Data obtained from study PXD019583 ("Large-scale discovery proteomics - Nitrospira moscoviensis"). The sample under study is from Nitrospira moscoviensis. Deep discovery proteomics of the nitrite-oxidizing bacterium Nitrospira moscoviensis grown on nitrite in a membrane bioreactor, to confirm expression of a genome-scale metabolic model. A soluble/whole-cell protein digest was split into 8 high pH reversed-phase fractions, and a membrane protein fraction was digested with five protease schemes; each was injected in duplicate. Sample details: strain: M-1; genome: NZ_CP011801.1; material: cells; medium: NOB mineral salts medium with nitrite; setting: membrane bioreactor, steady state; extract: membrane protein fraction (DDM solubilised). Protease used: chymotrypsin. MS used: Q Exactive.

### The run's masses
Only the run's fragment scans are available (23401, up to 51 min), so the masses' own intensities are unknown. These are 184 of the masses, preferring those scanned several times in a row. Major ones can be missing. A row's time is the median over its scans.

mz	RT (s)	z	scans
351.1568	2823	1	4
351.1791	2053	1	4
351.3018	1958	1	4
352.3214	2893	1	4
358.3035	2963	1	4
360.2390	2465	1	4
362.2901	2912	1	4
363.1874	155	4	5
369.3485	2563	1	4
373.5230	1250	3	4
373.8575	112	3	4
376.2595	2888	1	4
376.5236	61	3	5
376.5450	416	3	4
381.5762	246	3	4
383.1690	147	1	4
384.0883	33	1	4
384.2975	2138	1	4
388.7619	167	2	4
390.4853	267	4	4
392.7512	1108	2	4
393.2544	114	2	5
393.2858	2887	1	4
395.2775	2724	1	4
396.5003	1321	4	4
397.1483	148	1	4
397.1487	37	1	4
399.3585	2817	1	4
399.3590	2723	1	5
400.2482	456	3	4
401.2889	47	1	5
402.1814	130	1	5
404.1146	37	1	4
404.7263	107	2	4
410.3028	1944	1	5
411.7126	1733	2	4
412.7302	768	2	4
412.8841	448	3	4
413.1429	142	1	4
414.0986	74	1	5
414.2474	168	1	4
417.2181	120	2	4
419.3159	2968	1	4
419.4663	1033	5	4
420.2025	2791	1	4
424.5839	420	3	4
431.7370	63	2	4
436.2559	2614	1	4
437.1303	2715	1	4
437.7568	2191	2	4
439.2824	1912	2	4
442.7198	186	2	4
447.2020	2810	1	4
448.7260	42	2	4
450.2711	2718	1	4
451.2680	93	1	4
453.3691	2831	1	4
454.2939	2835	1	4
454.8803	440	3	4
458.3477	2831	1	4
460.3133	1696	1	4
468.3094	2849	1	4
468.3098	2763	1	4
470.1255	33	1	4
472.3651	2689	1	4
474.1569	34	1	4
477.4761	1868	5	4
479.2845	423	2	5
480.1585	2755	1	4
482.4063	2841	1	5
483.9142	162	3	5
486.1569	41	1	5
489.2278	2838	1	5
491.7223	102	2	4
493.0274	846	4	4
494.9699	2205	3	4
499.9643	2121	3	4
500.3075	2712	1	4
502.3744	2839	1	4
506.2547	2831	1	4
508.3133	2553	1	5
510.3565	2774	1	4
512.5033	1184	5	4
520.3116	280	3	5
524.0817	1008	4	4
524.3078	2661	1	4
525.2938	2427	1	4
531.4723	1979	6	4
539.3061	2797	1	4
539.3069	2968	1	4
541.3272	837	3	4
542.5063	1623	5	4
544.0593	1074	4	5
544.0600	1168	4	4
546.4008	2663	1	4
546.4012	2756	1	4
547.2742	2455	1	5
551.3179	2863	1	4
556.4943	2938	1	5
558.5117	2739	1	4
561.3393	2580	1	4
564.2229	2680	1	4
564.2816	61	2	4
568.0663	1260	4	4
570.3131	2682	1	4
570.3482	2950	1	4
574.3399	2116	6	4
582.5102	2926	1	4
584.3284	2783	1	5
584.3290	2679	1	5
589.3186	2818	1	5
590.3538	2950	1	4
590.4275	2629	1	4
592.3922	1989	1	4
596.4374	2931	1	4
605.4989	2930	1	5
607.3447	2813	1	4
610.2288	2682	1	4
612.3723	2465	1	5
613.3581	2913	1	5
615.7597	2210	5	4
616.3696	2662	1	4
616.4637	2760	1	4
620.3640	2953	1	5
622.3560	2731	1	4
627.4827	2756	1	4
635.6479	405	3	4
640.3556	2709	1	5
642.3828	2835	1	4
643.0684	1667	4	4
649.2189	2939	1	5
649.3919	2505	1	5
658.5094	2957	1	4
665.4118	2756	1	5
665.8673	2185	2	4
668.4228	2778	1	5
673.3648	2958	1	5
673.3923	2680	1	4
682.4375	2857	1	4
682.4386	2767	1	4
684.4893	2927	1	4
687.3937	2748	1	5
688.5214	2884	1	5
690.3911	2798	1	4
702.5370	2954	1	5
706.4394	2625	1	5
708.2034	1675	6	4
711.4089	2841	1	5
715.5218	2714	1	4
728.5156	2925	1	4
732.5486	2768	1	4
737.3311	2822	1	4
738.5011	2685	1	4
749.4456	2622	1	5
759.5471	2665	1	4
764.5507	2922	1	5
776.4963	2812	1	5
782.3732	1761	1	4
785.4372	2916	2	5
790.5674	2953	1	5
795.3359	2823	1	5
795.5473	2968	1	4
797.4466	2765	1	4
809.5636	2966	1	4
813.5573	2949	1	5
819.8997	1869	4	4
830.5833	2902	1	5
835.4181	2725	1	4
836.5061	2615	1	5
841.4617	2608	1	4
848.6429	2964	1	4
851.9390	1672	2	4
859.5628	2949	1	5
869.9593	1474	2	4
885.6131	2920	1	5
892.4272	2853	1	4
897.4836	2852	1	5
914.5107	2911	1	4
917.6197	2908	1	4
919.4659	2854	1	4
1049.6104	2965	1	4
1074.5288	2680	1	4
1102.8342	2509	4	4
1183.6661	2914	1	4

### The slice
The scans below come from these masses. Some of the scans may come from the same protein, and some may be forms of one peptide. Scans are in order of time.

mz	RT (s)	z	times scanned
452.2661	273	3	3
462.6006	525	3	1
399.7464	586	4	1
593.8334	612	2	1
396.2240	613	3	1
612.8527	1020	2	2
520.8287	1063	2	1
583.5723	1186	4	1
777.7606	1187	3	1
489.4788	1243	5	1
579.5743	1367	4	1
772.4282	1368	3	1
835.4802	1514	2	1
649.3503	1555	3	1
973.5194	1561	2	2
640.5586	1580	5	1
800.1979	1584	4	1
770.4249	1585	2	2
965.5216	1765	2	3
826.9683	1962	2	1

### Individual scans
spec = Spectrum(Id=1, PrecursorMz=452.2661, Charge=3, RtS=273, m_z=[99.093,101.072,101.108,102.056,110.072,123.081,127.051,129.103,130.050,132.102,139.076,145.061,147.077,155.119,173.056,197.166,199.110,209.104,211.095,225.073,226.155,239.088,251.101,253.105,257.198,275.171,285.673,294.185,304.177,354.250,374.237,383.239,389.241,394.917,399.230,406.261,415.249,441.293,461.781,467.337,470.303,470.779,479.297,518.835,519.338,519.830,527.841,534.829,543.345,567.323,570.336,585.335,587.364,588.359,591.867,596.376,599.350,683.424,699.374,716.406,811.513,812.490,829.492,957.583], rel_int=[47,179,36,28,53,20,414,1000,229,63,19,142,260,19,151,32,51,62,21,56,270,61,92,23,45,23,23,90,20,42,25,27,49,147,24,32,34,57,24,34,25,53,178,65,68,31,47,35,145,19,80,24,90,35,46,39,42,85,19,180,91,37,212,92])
ID: GDPKKIEGRVKQ
Confidence: 0.99
Could also be: n/a
From: Chaperonin GroEL (groEL, A0A0K2G9S5)
Fragment assignments: 147.077 y1 +Q | 275.171 y2 +K | 374.237 y3 +V | 587.364 y5 +GR | 294.185 y5++ | 716.406 y6 +E | 829.492 y7 +I | 415.249 y7++ | 957.583 y8 +K | 479.297 y8++ | 543.345 y9++ +K | 591.867 y10++ +P | 394.917 y10+++ | 173.056 b2 +GD | 130.050 y1-NH3 | 570.336 y5-NH3 | 285.673 y5-NH3++ | 699.374 y6-NH3 | 470.779 y8-NH3++ | 534.829 y9-NH3++ | 145.061 a2 | 354.250 int. PKK | 441.293 int. GRVK | 467.337 int. PKKI | 596.376 int. PKKIE | 101.072 Imm-Q | 101.108 Imm-K | 102.056 Imm-E

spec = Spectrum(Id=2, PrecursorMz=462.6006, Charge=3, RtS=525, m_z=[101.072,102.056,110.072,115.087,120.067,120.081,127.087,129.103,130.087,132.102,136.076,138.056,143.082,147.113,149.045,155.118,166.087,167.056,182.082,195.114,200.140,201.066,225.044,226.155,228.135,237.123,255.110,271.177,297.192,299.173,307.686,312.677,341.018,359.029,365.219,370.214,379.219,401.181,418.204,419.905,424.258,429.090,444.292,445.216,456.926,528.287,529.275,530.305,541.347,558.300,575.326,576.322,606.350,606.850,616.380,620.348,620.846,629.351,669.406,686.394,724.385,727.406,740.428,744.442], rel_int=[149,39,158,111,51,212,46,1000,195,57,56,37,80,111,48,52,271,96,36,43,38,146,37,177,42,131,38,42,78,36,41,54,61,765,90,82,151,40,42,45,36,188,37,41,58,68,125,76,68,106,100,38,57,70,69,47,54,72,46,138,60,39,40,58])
ID: DREKLQERLAK
Confidence: 0.90
Could also be: n/a
From: Chaperonin GroEL (groEL, A0A0K2G9S5)
Fragment assignments: 147.113 y1 +K | 616.380 y5 | 744.442 y6 +Q | 424.258 y10+++ | 401.181 b3 +DRE | 529.275 b4 +K | 528.287 b8++ | 620.348 b10++ +LA | 129.103 y1-H2O | 130.087 y1-NH3 | 200.140 y2-H2O | 255.110 b2-NH3 | 312.677 b5-H2O++ | 456.926 precursor-NH3+++ | 101.072 Imm-Q | 102.056 Imm-E | 620.846 b10++ M+1

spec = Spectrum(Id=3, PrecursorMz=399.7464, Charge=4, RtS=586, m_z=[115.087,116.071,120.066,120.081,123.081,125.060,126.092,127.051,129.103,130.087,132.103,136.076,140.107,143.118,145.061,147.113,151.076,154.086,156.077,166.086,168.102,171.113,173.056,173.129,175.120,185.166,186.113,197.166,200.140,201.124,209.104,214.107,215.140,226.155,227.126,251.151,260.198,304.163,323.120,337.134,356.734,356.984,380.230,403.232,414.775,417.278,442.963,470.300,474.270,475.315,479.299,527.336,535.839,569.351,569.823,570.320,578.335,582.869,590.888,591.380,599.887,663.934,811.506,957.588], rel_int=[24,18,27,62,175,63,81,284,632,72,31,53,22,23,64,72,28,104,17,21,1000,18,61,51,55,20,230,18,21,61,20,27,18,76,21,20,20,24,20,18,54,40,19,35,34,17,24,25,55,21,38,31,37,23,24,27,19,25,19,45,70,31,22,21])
Compared with scan 1, the neutral mass is about 241.18 Da heavier. Recurring here: that scan's b2. Shifted by that mass, divided by the ion's charge: that scan's y5++ to 414.775 (y7++ here), y6 to 957.588 (y8 here), y7++ to 535.839 (y9++ here), y8++ to 599.887 (y10++ here), y9++ to 663.934 (y11++ here).
ID: GDPKKIEGRVKQIK
Confidence: 0.90
Could also be: n/a
From: Chaperonin GroEL (groEL, A0A0K2G9S5)
Fragment assignments: 147.113 y1 +K | 260.198 y2 +I | 414.775 y7++ | 957.588 y8 +E | 479.299 y8++ | 535.839 y9++ +I | 599.887 y10++ +K | 663.934 y11++ +K | 442.963 y11+++ | 475.315 y12+++ +P | 356.734 y12++++ | 173.056 b2 +GD | 129.103 y1-H2O | 130.087 y1-NH3 | 591.380 y10-NH3++ | 145.061 a2 | 356.984 y12++++ M+1

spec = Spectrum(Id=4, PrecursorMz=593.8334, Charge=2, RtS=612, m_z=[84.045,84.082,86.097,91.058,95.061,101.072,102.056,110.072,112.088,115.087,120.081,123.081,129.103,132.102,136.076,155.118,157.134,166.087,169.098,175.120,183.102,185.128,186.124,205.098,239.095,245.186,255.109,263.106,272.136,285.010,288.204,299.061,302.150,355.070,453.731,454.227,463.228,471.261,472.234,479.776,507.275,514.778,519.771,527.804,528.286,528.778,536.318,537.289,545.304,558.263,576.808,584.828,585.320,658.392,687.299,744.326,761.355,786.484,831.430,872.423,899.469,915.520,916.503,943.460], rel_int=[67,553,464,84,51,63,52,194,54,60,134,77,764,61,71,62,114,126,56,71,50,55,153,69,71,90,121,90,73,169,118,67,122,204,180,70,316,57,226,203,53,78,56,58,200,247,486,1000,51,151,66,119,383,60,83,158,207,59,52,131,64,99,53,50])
ID: DREKLQERL
Confidence: 0.99
Could also be: n/a
From: Chaperonin GroEL (groEL, A0A0K2G9S5)
Fragment assignments: 132.102 y1 +L | 288.204 y2 +R | 545.304 y4 +QE | 658.392 y5 +L | 786.484 y6 +K | 915.520 y7 +E | 536.318 y8++ +R | 272.136 b2 +DR | 899.469 b7 | 528.286 b8++ +R | 527.804 y8-NH3++ | 255.109 b2-NH3 | 519.771 b8-NH3++ | 584.828 precursor-H2O++ | 585.320 precursor-NH3++ | 84.045 Imm-E-H2O | 84.082 Imm-K-NH3 | 86.097 Imm-L/I | 101.072 Imm-Q | 102.056 Imm-E | 112.088 Imm-R-NH3

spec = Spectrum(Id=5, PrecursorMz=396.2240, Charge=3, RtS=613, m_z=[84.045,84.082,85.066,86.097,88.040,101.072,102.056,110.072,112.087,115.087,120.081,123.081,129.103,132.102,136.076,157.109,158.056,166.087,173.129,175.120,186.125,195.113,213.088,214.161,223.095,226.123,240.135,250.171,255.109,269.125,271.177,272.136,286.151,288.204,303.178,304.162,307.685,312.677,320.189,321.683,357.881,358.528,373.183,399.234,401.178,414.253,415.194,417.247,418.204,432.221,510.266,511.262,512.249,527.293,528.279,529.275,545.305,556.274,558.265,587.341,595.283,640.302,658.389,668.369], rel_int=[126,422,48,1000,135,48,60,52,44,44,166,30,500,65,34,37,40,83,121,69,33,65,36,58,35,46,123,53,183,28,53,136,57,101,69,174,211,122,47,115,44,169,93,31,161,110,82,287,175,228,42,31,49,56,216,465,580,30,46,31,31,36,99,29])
The same neutral mass as scan 4, at another charge and at about the same time. Recurring here: scan 4's b2, b8++, y1, y2, y4 and y5.
ID: DREKLQERL
Confidence: 0.99
Could also be: n/a
From: Chaperonin GroEL (groEL, A0A0K2G9S5)
Fragment assignments: 132.102 y1 +L | 288.204 y2 +R | 417.247 y3 +E | 545.305 y4 +Q | 658.389 y5 +L | 357.881 y8+++ +REK | 272.136 b2 +DR | 401.178 b3 +E | 529.275 b4 +K | 321.683 b5++ +L | 528.279 b8++ +QER | 271.177 y2-NH3 | 399.234 y3-H2O | 527.293 y4-H2O | 255.109 b2-NH3 | 511.262 b4-H2O | 512.249 b4-NH3 | 312.677 b5-H2O++ | 88.040 a1 | 373.183 a3 | 286.151 int. RE | 84.045 Imm-E-H2O | 84.082 Imm-K-NH3 | 86.097 Imm-L/I | 101.072 Imm-Q | 102.056 Imm-E | 112.087 Imm-R-NH3

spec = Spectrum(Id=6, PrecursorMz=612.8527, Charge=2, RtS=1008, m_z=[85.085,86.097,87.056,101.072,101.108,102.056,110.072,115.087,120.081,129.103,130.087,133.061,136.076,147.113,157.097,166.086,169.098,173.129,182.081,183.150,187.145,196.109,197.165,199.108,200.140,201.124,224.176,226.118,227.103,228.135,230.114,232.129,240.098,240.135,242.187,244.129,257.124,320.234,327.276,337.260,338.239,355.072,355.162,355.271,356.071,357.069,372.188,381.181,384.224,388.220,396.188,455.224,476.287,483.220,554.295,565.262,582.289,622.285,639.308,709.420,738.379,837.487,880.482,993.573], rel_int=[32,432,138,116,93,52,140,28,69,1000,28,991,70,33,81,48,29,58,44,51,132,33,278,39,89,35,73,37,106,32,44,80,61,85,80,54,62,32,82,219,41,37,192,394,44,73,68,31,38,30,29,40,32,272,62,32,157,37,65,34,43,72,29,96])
ID: KLIPEQQVGVN
Confidence: 0.99
Could also be: n/a
From: Chaperonin GroEL (groEL, A0A0K2G9S5)
Fragment assignments: 133.061 y1 +N | 232.129 y2 +V | 388.220 y4 +VG | 242.187 b2 +KL | 355.271 b3 +I | 709.420 b6 +PEQ | 837.487 b7 +Q | 993.573 b9 +VG | 224.176 b2-H2O | 337.260 b3-H2O | 101.108 a1 | 327.276 a3 | 355.162 int. PEQ | 384.224 int. QVGV | 483.220 int. PEQQ | 582.289 int. PEQQV | 639.308 int. PEQQVG | 86.097 Imm-L/I | 87.056 Imm-N | 101.072 Imm-Q | 102.056 Imm-E

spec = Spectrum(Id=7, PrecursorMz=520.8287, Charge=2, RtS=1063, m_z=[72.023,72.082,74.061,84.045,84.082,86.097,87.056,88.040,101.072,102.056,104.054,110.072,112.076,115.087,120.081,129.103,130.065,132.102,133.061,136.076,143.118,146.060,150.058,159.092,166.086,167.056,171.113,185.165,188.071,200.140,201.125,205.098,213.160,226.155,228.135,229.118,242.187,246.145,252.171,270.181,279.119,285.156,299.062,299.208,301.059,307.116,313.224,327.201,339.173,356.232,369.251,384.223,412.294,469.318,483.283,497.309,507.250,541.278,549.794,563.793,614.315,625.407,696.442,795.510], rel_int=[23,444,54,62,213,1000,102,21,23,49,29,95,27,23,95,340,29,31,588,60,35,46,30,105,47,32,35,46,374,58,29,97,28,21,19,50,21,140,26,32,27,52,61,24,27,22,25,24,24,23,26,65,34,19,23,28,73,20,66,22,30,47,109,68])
ID: AKIVGGVAVIN
Confidence: 0.99
Could also be: n/a
From: Chaperonin GroEL (groEL, A0A0K2G9S5)
Fragment assignments: 133.061 y1 +N | 246.145 y2 +I | 200.140 b2 +AK | 313.224 b3 +I | 412.294 b4 +V | 469.318 b5 +G | 625.407 b7 +GV | 696.442 b8 +A | 795.510 b9 +V | 228.135 y2-H2O | 229.118 y2-NH3 | 327.201 y3-H2O | 226.155 b5-H2O++ | 143.118 int. VA-CO | 171.113 int. VA | 185.165 int. IV-CO | 213.160 int. IV | 242.187 int. KI | 270.181 int. IVG | 285.156 int. GGVA | 72.082 Imm-V | 84.082 Imm-K-NH3 | 86.097 Imm-L/I | 87.056 Imm-N

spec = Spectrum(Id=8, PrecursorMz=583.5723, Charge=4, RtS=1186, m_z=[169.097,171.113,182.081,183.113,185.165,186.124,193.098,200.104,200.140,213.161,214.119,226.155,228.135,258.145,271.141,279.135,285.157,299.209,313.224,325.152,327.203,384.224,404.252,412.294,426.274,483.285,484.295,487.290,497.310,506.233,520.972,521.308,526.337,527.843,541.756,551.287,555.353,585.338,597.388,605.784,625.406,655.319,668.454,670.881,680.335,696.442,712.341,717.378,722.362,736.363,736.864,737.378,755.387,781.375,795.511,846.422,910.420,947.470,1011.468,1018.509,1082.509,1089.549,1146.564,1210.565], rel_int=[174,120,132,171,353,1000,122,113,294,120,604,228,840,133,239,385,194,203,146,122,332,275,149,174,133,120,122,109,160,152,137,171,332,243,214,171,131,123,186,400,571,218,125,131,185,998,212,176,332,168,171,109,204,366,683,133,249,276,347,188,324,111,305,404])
Relative to scan 7, this peptide measures about 1290.62 Da heavier. The peaks in common include that scan's b2, b3, b4, b7, b8 and b9.
ID: AKIVGGVAVINVGAATETEM[Oxidation]KEK
Confidence: 0.99
Could also be: n/a
From: Chaperonin GroEL (groEL, A0A0K2G9S5)
Fragment assignments: 404.252 y3 +KEK | 551.287 y4 +M[Oxidation] | 680.335 y5 +E | 781.375 y6 +T | 910.420 y7 +E | 1011.468 y8 +T | 506.233 y8++ | 1082.509 y9 +A | 541.756 y9++ | 1210.565 y11 +GA | 605.784 y11++ | 655.319 y12++ +V | 712.341 y13++ +N | 200.140 b2 +AK | 313.224 b3 +I | 412.294 b4 +V | 526.337 b6 +GG | 625.406 b7 +V | 696.442 b8 +A | 795.511 b9 +V | 258.145 y2-H2O | 487.290 y4-CH4SO | 717.378 y6-CH4SO | 846.422 y7-CH4SO | 947.470 y8-CH4SO | 1018.509 y9-CH4SO | 1089.549 y10-CH4SO | 1146.564 y11-CH4SO | 183.113 b2-NH3 | 226.155 b5-H2O++ | 171.113 int. VA | 185.165 int. IV-CO | 186.124 int. NV-CO | 200.104 int. GAA | 213.161 int. IV | 214.119 int. NV | 228.135 int. IN | 271.141 int. NVG | 285.157 int. GGVA | 327.203 int. VIN | 384.224 int. INVG | 426.274 int. VINV

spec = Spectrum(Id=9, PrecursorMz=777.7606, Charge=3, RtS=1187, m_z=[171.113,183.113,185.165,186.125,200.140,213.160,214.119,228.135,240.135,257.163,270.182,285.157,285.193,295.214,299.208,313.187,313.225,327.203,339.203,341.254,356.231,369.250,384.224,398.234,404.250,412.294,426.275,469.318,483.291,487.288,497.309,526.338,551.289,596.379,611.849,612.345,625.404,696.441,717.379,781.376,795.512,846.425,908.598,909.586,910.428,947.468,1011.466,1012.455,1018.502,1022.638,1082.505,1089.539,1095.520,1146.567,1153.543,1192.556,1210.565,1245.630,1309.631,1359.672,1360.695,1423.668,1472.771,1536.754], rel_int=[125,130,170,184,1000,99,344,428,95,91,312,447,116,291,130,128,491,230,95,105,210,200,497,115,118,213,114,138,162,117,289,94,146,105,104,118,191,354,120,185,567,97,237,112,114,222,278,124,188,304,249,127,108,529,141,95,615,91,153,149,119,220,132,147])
Same neutral mass as scan 8, at another charge and at about the same time. The peaks in common include scan 8's b9, y3, y4, y6, y7, y8, y9 and y11.
ID: AKIVGGVAVINVGAATETEM[Oxidation]KEK
Confidence: 0.99
Could also be: n/a
From: Chaperonin GroEL (groEL, A0A0K2G9S5)
Fragment assignments: 404.250 y3 +KEK | 551.289 y4 +M[Oxidation] | 781.376 y6 +TE | 910.428 y7 +E | 1011.466 y8 +T | 1082.505 y9 +A | 1153.543 y10 +A | 1210.565 y11 +G | 1309.631 y12 +V | 1423.668 y13 +N | 1536.754 y14 +I | 200.140 b2 +AK | 313.225 b3 +I | 412.294 b4 +V | 469.318 b5 +G | 526.338 b6 +G | 625.404 b7 +V | 696.441 b8 +A | 795.512 b9 +V | 908.598 b10 +I | 1022.638 b11 +N | 487.288 y4-CH4SO | 717.379 y6-CH4SO | 846.425 y7-CH4SO | 947.468 y8-CH4SO | 1018.502 y9-CH4SO | 1089.539 y10-CH4SO | 1146.567 y11-CH4SO | 1192.556 y11-H2O | 1245.630 y12-CH4SO | 1359.672 y13-CH4SO | 1472.771 y14-CH4SO | 183.113 b2-NH3 | 295.214 b3-H2O | 171.113 int. VA | 185.165 int. IV-CO | 186.125 int. NV-CO | 213.160 int. IV | 214.119 int. NV | 228.135 int. IN | 270.182 int. IVG | 285.157 int. GGVA | 313.187 int. VGGV | 327.203 int. VIN | 341.254 int. KIV | 384.224 int. INVG | 426.275 int. VINV

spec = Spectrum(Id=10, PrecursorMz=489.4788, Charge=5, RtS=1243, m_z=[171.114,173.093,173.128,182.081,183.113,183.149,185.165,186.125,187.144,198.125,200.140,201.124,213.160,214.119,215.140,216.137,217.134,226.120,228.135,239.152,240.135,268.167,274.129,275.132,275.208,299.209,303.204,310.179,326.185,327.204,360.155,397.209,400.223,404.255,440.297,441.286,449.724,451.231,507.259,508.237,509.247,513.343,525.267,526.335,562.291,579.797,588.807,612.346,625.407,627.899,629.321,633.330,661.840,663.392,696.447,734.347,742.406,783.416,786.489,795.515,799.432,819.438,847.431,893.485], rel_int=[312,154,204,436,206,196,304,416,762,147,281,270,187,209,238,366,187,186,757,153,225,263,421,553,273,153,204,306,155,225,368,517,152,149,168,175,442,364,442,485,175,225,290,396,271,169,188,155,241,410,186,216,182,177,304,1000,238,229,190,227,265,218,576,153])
Compared with scan 7, the neutral mass is about 1402.71 Da heavier. The peaks in common include scan 7's b2, b7, b8 and b9.
ID: AKIVGGVAVINVGAATETEMKEKK
Confidence: 0.99
Could also be: n/a
From: Chaperonin GroEL (groEL, A0A0K2G9S5)
Fragment assignments: 275.208 y2 +KK | 404.255 y3 +E | 663.392 y5 +MK | 893.485 y7 +TE | 562.291 y9++ +TE | 633.330 y11++ +AA | 661.840 y12++ +G | 200.140 b2 +AK | 526.335 b6 | 625.407 b7 +V | 696.447 b8 +A | 795.515 b9 +V | 588.807 y10-H2O++ | 183.113 b2-NH3

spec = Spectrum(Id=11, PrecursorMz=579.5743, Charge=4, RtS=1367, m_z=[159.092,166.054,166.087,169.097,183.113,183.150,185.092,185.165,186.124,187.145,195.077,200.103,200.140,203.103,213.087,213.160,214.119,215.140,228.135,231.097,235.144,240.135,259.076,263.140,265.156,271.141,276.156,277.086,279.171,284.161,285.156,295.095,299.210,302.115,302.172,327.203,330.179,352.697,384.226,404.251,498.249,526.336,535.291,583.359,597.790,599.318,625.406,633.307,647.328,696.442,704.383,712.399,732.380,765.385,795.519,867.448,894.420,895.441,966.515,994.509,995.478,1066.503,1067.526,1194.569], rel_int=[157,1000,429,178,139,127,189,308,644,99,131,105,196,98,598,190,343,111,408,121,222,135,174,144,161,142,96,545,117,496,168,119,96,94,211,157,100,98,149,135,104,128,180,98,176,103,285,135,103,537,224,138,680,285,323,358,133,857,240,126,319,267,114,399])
Against scan 9, the neutral mass is about 15.99 Da lighter. The peaks in common include that scan's b2, b6, b7, b8, b9 and y3. Moved by the same mass: that scan's y4 to 535.291, y6 to 765.385, y7 to 894.420, y8 to 995.478, y9 to 1066.503.
ID: AKIVGGVAVINVGAATETEMKEK
Confidence: 0.99
Could also be: n/a
From: Chaperonin GroEL (groEL, A0A0K2G9S5)
Fragment assignments: 276.156 y2 +EK | 404.251 y3 +K | 535.291 y4 +M | 765.385 y6 +TE | 894.420 y7 +E | 995.478 y8 +T | 498.249 y8++ | 1066.503 y9 +A | 1194.569 y11 +GA | 597.790 y11++ | 647.328 y12++ +V | 200.140 b2 +AK | 526.336 b6 | 625.406 b7 +V | 696.442 b8 +A | 795.519 b9 +V | 183.113 b2-NH3 | 200.103 int. GAA | 214.119 int. VGG | 228.135 int. GVA | 271.141 int. NVG | 285.156 int. GGVA | 327.203 int. VIN | 384.226 int. INVG

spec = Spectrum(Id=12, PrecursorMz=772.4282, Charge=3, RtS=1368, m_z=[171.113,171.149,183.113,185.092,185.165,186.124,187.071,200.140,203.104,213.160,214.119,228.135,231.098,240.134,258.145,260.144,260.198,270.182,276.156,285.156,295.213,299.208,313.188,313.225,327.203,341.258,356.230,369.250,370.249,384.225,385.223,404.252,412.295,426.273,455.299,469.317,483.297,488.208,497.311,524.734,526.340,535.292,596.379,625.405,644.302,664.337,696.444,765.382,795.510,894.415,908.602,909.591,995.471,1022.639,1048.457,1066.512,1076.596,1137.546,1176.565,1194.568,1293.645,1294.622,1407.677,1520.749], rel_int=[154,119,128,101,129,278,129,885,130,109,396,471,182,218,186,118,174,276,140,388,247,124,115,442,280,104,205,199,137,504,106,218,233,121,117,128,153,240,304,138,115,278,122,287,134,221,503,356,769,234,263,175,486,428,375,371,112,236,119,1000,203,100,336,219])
Same neutral mass as scan 11, in a different charge state and at about the same time. Shared peaks include scan 11's y2, y3, y4, y6, y7, y8, y9 and y11.
ID: AKIVGGVAVINVGAATETEMKEK
Confidence: 0.99
Could also be: n/a
From: Chaperonin GroEL (groEL, A0A0K2G9S5)
Fragment assignments: 276.156 y2 +EK | 404.252 y3 +K | 535.292 y4 +M | 664.337 y5 +E | 765.382 y6 +T | 894.415 y7 +E | 995.471 y8 +T | 1066.512 y9 +A | 1137.546 y10 +A | 1194.568 y11 +G | 1293.645 y12 +V | 1407.677 y13 +N | 1520.749 y14 +I | 200.140 b2 +AK | 313.225 b3 +I | 412.295 b4 +V | 469.317 b5 +G | 526.340 b6 +G | 625.405 b7 +V | 696.444 b8 +A | 795.510 b9 +V | 908.602 b10 +I | 1022.639 b11 +N | 258.145 y2-H2O | 1176.565 y11-H2O | 183.113 b2-NH3 | 295.213 b3-H2O | 171.113 int. VA | 185.165 int. IV-CO | 186.124 int. NV-CO | 203.104 int. TE-CO | 213.160 int. IV | 214.119 int. NV | 228.135 int. IN | 231.098 int. TE | 260.144 int. MK | 270.182 int. IVG | 285.156 int. GGVA | 313.188 int. VGGV | 327.203 int. VIN | 341.258 int. KIV | 384.225 int. INVG | 426.273 int. VINV

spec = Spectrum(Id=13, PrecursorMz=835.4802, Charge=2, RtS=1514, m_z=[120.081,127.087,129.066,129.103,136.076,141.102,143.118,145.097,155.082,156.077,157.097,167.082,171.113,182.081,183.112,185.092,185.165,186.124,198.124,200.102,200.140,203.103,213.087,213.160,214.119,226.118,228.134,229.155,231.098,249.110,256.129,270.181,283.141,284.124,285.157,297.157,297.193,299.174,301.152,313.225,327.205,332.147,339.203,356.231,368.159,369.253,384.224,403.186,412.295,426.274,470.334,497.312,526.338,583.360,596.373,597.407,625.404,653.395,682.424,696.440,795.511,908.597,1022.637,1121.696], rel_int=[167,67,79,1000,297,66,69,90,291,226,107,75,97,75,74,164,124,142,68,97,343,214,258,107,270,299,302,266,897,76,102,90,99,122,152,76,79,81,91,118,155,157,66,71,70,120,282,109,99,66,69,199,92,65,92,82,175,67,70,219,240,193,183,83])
Relative to scan 7, this peptide measures about 629.30 Da heavier. Shared peaks include that scan's b2, b3, b4, b7, b8 and b9.
ID: AKIVGGVAVINVGAATET
Confidence: 0.99
Could also be: n/a
From: Chaperonin GroEL (groEL, A0A0K2G9S5)
Fragment assignments: 249.110 y2 +ET | 200.140 b2 +AK | 313.225 b3 +I | 412.295 b4 +V | 526.338 b6 +GG | 625.404 b7 +V | 696.440 b8 +A | 795.511 b9 +V | 908.597 b10 +I | 1022.637 b11 +N | 1121.696 b12 +V | 231.098 y2-H2O | 332.147 y3-H2O | 403.186 y4-H2O | 183.112 b2-NH3 | 597.407 a7 | 200.102 int. GAA | 214.119 int. VGG | 228.134 int. GVA | 270.181 int. IVG | 285.157 int. GGVA | 299.174 int. VGAA | 301.152 int. GAAT | 327.205 int. VIN | 384.224 int. INVG | 426.274 int. VINV

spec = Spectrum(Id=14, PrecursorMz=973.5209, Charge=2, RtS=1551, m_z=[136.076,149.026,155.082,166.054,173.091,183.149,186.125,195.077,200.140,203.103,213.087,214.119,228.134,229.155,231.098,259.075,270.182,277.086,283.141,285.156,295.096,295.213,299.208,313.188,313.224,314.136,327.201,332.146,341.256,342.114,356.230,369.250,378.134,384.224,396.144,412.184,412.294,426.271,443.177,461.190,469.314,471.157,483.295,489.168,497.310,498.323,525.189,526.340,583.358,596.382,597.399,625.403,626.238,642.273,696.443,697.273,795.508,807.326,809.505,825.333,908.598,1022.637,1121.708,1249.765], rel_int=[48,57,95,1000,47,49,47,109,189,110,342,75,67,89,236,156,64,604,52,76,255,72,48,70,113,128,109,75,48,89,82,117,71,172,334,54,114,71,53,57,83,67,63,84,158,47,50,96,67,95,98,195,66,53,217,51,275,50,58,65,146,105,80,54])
Compared with scan 9, this peptide measures about 385.23 Da lighter. The peaks in common include that scan's b4, b5, b6, b7, b8, b9, b10 and b11. Moved by the same mass: scan 9's y4 to 166.054 (y1 here), y6 to 396.144 (y3 here), y7 to 525.189 (y4 here), y8 to 626.238 (y5 here), y9 to 697.273 (y6 here).
ID: AKIVGGVAVINVGAATETEM[Oxidation]
Confidence: 0.99
Could also be: n/a
From: Chaperonin GroEL (groEL, A0A0K2G9S5)
Fragment assignments: 166.054 y1 +M[Oxidation] | 295.096 y2 +E | 396.144 y3 +T | 525.189 y4 +E | 626.238 y5 +T | 697.273 y6 +A | 825.333 y8 +GA | 200.140 b2 +AK | 313.224 b3 +I | 412.294 b4 +V | 469.314 b5 +G | 526.340 b6 +G | 625.403 b7 +V | 696.443 b8 +A | 795.508 b9 +V | 908.598 b10 +I | 1022.637 b11 +N | 1121.708 b12 +V | 1249.765 b14 +GA | 231.098 y2-CH4SO | 277.086 y2-H2O | 332.146 y3-CH4SO | 378.134 y3-H2O | 461.190 y4-CH4SO | 807.326 y8-H2O | 295.213 b3-H2O | 155.082 int. AT-H2O | 173.091 int. AT | 186.125 int. NV-CO | 214.119 int. NV | 228.134 int. IN | 270.182 int. IVG | 285.156 int. GGVA | 313.188 int. VGGV | 341.256 int. KIV | 384.224 int. INVG | 426.271 int. VINV

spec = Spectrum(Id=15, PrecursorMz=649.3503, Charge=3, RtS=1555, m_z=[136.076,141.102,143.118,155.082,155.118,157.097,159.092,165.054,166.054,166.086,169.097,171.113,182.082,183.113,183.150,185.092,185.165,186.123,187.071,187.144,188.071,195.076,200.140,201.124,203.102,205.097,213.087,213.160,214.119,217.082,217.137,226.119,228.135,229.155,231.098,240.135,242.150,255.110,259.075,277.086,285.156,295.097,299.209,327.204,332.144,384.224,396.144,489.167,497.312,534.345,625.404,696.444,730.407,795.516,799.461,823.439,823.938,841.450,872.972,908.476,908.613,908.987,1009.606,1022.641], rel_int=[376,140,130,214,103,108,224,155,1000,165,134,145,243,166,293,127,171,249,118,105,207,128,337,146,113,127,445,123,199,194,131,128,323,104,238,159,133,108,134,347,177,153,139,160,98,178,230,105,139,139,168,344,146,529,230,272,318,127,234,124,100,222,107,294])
The same neutral mass as scan 14, at another charge and at about the same time. The peaks in common include that scan's b2, b7, b8, b9, b11, y1, y2 and y3.
ID: AKIVGGVAVINVGAATETEM[Oxidation]
Confidence: 0.90
Could also be: n/a
From: Chaperonin GroEL (groEL, A0A0K2G9S5)
Fragment assignments: 166.054 y1 +M[Oxidation] | 295.097 y2 +E | 396.144 y3 +T | 200.140 b2 +AK | 625.404 b7 | 696.444 b8 +A | 795.516 b9 +V | 1022.641 b11 +IN | 231.098 y2-CH4SO | 277.086 y2-H2O | 332.144 y3-CH4SO | 183.113 b2-NH3 | 214.119 int. VGG | 228.135 int. GVA | 285.156 int. GGVA | 327.204 int. VIN | 384.224 int. INVG

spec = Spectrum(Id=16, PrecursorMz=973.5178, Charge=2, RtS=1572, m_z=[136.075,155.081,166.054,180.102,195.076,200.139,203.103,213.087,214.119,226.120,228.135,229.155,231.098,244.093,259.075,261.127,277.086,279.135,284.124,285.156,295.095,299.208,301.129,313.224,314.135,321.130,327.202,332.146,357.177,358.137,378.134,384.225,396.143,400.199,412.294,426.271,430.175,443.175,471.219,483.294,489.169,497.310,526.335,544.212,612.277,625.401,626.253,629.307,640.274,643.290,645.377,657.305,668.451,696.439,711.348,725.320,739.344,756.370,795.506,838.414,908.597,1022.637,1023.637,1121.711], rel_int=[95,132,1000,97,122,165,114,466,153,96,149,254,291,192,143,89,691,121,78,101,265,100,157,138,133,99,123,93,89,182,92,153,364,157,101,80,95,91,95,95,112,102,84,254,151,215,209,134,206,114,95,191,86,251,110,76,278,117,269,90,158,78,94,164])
Same precursor as scan 14 and at about the same time. Recurring here: scan 14's b8, b9, b10, b11, b12, y1, y2 and y3.
ID: AKIVGGVAVINVGAATETEM[Oxidation]
Confidence: 0.99
Could also be: n/a
From: Chaperonin GroEL (groEL, A0A0K2G9S5)
Fragment assignments: 166.054 y1 +M[Oxidation] | 295.095 y2 +E | 396.143 y3 +T | 200.139 b2 +AK | 313.224 b3 +I | 412.294 b4 +V | 526.335 b6 +GG | 625.401 b7 +V | 696.439 b8 +A | 795.506 b9 +V | 908.597 b10 +I | 1022.637 b11 +N | 1121.711 b12 +V | 231.098 y2-CH4SO | 277.086 y2-H2O | 332.146 y3-CH4SO | 378.134 y3-H2O | 214.119 int. VGG | 228.135 int. GVA | 285.156 int. GGVA | 327.202 int. VIN | 384.225 int. INVG | 426.271 int. VINV | 1023.637 b11 M+1

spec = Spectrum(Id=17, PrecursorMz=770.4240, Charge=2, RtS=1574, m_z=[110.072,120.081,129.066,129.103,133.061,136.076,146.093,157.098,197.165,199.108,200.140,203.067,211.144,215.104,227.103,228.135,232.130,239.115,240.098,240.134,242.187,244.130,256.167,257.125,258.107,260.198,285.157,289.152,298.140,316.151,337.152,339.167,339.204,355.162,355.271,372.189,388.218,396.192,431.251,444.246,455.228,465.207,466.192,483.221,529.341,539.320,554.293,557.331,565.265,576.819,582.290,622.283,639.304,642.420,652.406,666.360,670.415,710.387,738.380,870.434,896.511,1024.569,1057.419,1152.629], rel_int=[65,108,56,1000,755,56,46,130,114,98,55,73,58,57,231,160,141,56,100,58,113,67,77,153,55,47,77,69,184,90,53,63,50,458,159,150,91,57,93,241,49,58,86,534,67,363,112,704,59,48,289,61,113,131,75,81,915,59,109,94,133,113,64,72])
Against scan 6, this peptide measures about 315.14 Da heavier. Shared peaks include that scan's y1, y2 and y4. Moved by the same mass: scan 6's b2 to 557.331 (b5 here), b3 to 670.415 (b6 here), b6 to 1024.569 (b9 here), b7 to 1152.629 (b10 here).
ID: DSLKLIPEQQVGVN
Confidence: 0.99
Could also be: n/a
From: Chaperonin GroEL (groEL, A0A0K2G9S5)
Fragment assignments: 133.061 y1 +N | 232.130 y2 +V | 289.152 y3 +G | 388.218 y4 +V | 870.434 y8 | 203.067 b2 +DS | 316.151 b3 +L | 444.246 b4 +K | 557.331 b5 +L | 670.415 b6 +I | 896.511 b8 +PE | 1024.569 b9 +Q | 1152.629 b10 +Q | 576.819 b10++ | 215.104 y2-NH3 | 298.140 b3-H2O | 539.320 b5-H2O | 652.406 b6-H2O | 642.420 a6 | 129.103 int. VG-CO | 157.098 int. VG | 199.108 int. PE-CO | 200.140 int. QV-CO | 211.144 int. IP | 227.103 int. PE | 228.135 int. QV | 240.098 int. EQ-H2O | 242.187 int. LK | 256.167 int. VGV | 257.125 int. QQ | 258.107 int. EQ | 285.157 int. QVG | 337.152 int. PEQ-H2O | 355.162 int. PEQ | 355.271 int. LKL | 483.221 int. PEQQ | 582.290 int. PEQQV

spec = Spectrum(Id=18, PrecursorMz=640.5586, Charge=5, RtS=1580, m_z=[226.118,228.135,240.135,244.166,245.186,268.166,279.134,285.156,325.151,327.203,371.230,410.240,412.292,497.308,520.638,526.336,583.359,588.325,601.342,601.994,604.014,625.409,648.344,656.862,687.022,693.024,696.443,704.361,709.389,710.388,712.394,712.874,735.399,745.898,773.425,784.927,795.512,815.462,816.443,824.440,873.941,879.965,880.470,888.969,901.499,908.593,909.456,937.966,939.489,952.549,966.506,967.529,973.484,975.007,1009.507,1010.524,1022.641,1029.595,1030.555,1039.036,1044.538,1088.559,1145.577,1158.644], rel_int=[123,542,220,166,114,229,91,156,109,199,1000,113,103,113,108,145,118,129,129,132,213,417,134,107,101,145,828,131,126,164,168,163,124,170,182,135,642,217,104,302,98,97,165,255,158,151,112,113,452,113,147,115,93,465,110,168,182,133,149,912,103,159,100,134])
ID: AKIVGGVAVINVGAATETEMKEKKARVEDAL with an M+1 precursor
Confidence: 0.99
Could also be: n/a
From: Chaperonin GroEL (groEL, A0A0K2G9S5)
Fragment assignments: 773.425 y7 | 901.499 y8 +K | 1029.595 y9 +K | 1158.644 y10 +E | 709.389 y12++ +MK | 824.440 y14++ +TE | 888.969 y15++ +E | 939.489 y16++ +T | 975.007 y17++ +A | 1010.524 y18++ +A | 1039.036 y19++ +G | 693.024 y19+++ | 1088.559 y20++ +V | 1145.577 y21++ +N | 412.292 b4 | 526.336 b6 +GG | 625.409 b7 +V | 696.443 b8 +A | 795.512 b9 +V | 908.593 b10 +I | 1022.641 b11 +N | 879.965 y15-H2O++ | 966.506 y17-NH3++ | 228.135 int. IN | 285.156 int. GGVA | 327.203 int. VIN | 880.470 y15-H2O++ M+1

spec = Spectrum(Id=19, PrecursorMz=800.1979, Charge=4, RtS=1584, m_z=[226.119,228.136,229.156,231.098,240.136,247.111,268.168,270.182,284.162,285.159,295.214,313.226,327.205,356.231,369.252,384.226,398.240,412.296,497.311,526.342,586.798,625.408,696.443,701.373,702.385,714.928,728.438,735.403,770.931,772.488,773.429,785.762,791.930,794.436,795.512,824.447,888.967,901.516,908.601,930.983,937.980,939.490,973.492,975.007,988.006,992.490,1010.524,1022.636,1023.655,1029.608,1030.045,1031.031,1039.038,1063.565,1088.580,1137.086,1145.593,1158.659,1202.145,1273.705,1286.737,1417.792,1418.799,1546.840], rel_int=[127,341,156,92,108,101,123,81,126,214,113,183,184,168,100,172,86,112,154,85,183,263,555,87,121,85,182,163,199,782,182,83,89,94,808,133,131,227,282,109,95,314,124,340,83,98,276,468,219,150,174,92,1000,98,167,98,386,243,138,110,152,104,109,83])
Relative to scan 10, this peptide measures about 754.40 Da heavier. Recurring here: scan 10's b6, b7, b8 and b9. Shifted by that mass, divided by the ion's charge: that scan's y2 to 1029.608 (y9 here), y3 to 1158.659 (y10 here), y5 to 1417.792 (y12 here), y9++ to 939.490 (y16++ here), y11++ to 1010.524 (y18++ here).
ID: AKIVGGVAVINVGAATETEMKEKKARVEDAL
Confidence: 0.99
Could also be: n/a
From: Chaperonin GroEL (groEL, A0A0K2G9S5)
Fragment assignments: 702.385 y6 | 773.429 y7 +A | 901.516 y8 +K | 1029.608 y9 +K | 1158.659 y10 +E | 1286.737 y11 +K | 1417.792 y12 +M | 1546.840 y13 +E | 824.447 y14++ +T | 888.967 y15++ +E | 939.490 y16++ +T | 975.007 y17++ +A | 1010.524 y18++ +A | 1039.038 y19++ +G | 1088.580 y20++ +V | 1145.593 y21++ +N | 1202.145 y22++ +I | 313.226 b3 +AKI | 412.296 b4 +V | 526.342 b6 +GG | 625.408 b7 +V | 696.443 b8 +A | 795.512 b9 +V | 908.601 b10 +I | 1022.636 b11 +N | 930.983 y16-NH3++ | 1030.045 y19-H2O++ | 1137.086 y21-NH3++ | 295.214 b3-H2O | 228.136 int. IN | 231.098 int. TE | 270.182 int. IVG | 285.159 int. GGVA | 327.205 int. VIN | 384.226 int. INVG | 398.240 int. AVIN | 1418.799 y12 M+1

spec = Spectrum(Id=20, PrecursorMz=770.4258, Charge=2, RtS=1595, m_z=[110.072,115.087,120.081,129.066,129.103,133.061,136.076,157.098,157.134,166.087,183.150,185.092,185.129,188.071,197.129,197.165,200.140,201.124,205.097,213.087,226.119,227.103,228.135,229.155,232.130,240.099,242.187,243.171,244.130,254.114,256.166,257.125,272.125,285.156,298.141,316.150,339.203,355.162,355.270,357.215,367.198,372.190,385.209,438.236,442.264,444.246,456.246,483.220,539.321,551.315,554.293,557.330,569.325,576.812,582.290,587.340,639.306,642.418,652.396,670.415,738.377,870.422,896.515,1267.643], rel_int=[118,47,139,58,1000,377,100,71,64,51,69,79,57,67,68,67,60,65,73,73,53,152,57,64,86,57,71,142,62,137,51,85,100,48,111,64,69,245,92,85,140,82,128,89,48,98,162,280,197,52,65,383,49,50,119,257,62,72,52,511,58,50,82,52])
The same precursor as scan 17 and at about the same time. Recurring here: that scan's b3, b4, b5, b6, b8, b10++, y1 and y2.
ID: DSLKLIPEQQVGVN
Confidence: 0.99
Could also be: n/a
From: Chaperonin GroEL (groEL, A0A0K2G9S5)
Fragment assignments: 133.061 y1 +N | 232.130 y2 +V | 316.150 b3 +DSL | 444.246 b4 +K | 557.330 b5 +L | 670.415 b6 +I | 896.515 b8 +PE | 576.812 b10++ +QQ | 272.125 y3-NH3 | 298.141 b3-H2O | 539.321 b5-H2O | 642.418 a6 | 256.166 int. VGV | 285.156 int. QVG | 355.162 int. PEQ | 355.270 int. LKL | 483.220 int. PEQQ | 582.290 int. PEQQV | 639.306 int. PEQQVG

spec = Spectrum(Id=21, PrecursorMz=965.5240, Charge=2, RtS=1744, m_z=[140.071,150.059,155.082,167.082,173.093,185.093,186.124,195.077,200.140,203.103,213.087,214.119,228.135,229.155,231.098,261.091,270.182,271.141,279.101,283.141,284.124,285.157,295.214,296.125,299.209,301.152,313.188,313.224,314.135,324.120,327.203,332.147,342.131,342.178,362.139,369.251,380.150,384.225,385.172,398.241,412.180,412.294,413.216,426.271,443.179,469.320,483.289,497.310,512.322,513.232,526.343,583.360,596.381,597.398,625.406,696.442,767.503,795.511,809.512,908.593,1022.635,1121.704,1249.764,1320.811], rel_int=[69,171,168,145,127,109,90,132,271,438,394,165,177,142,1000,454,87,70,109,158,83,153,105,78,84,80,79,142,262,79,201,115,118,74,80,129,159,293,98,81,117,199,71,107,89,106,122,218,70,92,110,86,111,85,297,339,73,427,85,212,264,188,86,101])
Compared with scan 16, the neutral mass is about 15.99 Da lighter. Recurring here: that scan's b4, b6, b7, b8, b9, b10, b11 and b12. Moved by the same mass: scan 16's y2 to 279.101, y3 to 380.150.
ID: AKIVGGVAVINVGAATETEM
Confidence: 0.99
Could also be: n/a
From: Chaperonin GroEL (groEL, A0A0K2G9S5)
Fragment assignments: 150.059 y1 +M | 279.101 y2 +E | 380.150 y3 +T | 200.140 b2 +AK | 313.224 b3 +I | 412.294 b4 +V | 469.320 b5 +G | 526.343 b6 +G | 625.406 b7 +V | 696.442 b8 +A | 795.511 b9 +V | 908.593 b10 +I | 1022.635 b11 +N | 1121.704 b12 +V | 1249.764 b14 +GA | 1320.811 b15 +A | 261.091 y2-H2O | 362.139 y3-H2O | 295.214 b3-H2O | 214.119 int. VGG | 228.135 int. GVA | 270.182 int. IVG | 271.141 int. NVG | 285.157 int. GGVA | 301.152 int. GAAT | 313.188 int. VGGV | 314.135 int. TET-H2O | 327.203 int. VIN | 332.147 int. TET | 342.178 int. NVGA | 384.225 int. INVG | 398.241 int. AVIN | 426.271 int. VINV

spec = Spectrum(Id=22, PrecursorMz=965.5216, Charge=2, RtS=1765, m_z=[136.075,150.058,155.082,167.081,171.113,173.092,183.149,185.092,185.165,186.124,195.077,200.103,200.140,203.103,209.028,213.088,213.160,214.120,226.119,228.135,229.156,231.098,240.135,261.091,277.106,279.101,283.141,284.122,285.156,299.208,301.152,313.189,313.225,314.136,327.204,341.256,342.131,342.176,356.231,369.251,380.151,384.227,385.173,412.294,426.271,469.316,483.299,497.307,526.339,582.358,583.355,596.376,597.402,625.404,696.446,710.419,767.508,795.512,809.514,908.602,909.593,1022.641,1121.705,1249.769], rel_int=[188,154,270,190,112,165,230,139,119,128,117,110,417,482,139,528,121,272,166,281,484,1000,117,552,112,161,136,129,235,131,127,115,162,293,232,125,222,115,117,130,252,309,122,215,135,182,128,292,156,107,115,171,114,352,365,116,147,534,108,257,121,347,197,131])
Same precursor as scan 21 and at about the same time. Shared peaks include that scan's b9, b10, b11, b12, b14, y1, y2 and y3.
ID: AKIVGGVAVINVGAATETEM
Confidence: 0.99
Could also be: n/a
From: Chaperonin GroEL (groEL, A0A0K2G9S5)
Fragment assignments: 150.058 y1 +M | 279.101 y2 +E | 380.151 y3 +T | 200.140 b2 +AK | 313.225 b3 +I | 412.294 b4 +V | 469.316 b5 +G | 526.339 b6 +G | 625.404 b7 +V | 696.446 b8 +A | 795.512 b9 +V | 908.602 b10 +I | 1022.641 b11 +N | 1121.705 b12 +V | 1249.769 b14 +GA | 261.091 y2-H2O | 200.103 int. GAA | 214.120 int. VGG | 228.135 int. GVA | 285.156 int. GGVA | 301.152 int. GAAT | 313.189 int. VGGV | 327.204 int. VIN | 341.256 int. KIV | 342.176 int. NVGA | 384.227 int. INVG | 426.271 int. VINV

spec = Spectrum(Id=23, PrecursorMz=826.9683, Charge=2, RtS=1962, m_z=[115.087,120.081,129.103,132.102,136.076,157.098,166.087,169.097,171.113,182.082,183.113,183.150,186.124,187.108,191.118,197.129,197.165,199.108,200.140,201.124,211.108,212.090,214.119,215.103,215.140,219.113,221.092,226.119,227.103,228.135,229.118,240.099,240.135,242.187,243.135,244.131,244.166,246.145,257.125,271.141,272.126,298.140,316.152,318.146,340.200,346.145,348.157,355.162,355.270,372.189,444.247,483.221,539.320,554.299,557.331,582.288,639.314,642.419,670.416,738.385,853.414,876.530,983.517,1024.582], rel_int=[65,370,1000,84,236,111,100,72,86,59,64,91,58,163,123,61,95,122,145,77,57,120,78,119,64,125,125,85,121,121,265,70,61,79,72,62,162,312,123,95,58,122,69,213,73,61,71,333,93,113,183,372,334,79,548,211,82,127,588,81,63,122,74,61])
Against scan 20, the neutral mass is about 113.09 Da heavier. Shared peaks include that scan's b3, b4, b5 and b6. Shifted by that mass: scan 20's y1 to 246.145 (y2 here).
ID: DSLKLIPEQQVGVNI
Confidence: 0.99
Could also be: n/a
From: Chaperonin GroEL (groEL, A0A0K2G9S5)
Fragment assignments: 132.102 y1 +I | 246.145 y2 +N | 983.517 y9 | 316.152 b3 +DSL | 444.247 b4 +K | 557.331 b5 +L | 670.416 b6 +I | 228.135 y2-H2O | 229.118 y2-NH3 | 298.140 b3-H2O | 539.320 b5-H2O | 642.419 a6 | 271.141 int. GVN | 355.162 int. PEQ | 355.270 int. LKL | 483.221 int. PEQQ | 582.288 int. PEQQV | 639.314 int. PEQQVG

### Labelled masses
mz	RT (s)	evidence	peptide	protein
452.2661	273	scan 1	GDPKKIEGRVKQ	groEL
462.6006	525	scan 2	DREKLQERLAK	groEL
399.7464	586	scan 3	GDPKKIEGRVKQIK	groEL
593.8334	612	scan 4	DREKLQERL	groEL
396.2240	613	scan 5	DREKLQERL	groEL
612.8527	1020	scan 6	KLIPEQQVGVN	groEL
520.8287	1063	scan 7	AKIVGGVAVIN	groEL
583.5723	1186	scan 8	AKIVGGVAVINVGAATETEM[Oxidation]KEK	groEL
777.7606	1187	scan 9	AKIVGGVAVINVGAATETEM[Oxidation]KEK	groEL
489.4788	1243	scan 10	AKIVGGVAVINVGAATETEMKEKK	groEL
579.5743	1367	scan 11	AKIVGGVAVINVGAATETEMKEK	groEL
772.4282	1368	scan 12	AKIVGGVAVINVGAATETEMKEK	groEL
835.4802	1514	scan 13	AKIVGGVAVINVGAATET	groEL
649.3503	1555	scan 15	AKIVGGVAVINVGAATETEM[Oxidation]	groEL
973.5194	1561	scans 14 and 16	AKIVGGVAVINVGAATETEM[Oxidation]	groEL
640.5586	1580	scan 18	AKIVGGVAVINVGAATETEMKEKKARVEDAL with an M+1 precursor	groEL
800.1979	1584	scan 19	AKIVGGVAVINVGAATETEMKEKKARVEDAL	groEL
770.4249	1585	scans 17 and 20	DSLKLIPEQQVGVN	groEL
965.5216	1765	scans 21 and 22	AKIVGGVAVINVGAATETEM	groEL
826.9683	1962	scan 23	DSLKLIPEQQVGVNI	groEL

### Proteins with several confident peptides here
- Scans 1, 2, 3, 4, 5, 6, 7, 8, 9, 10, 11, 12, 13, 14, 15, 16, 17, 18, 19, 20, 21, 22 and 23: 13 peptides of Chaperonin GroEL (groEL, A0A0K2G9S5). These scans cover residues 336-349, 360-399 and 426-440 of its 545 residues.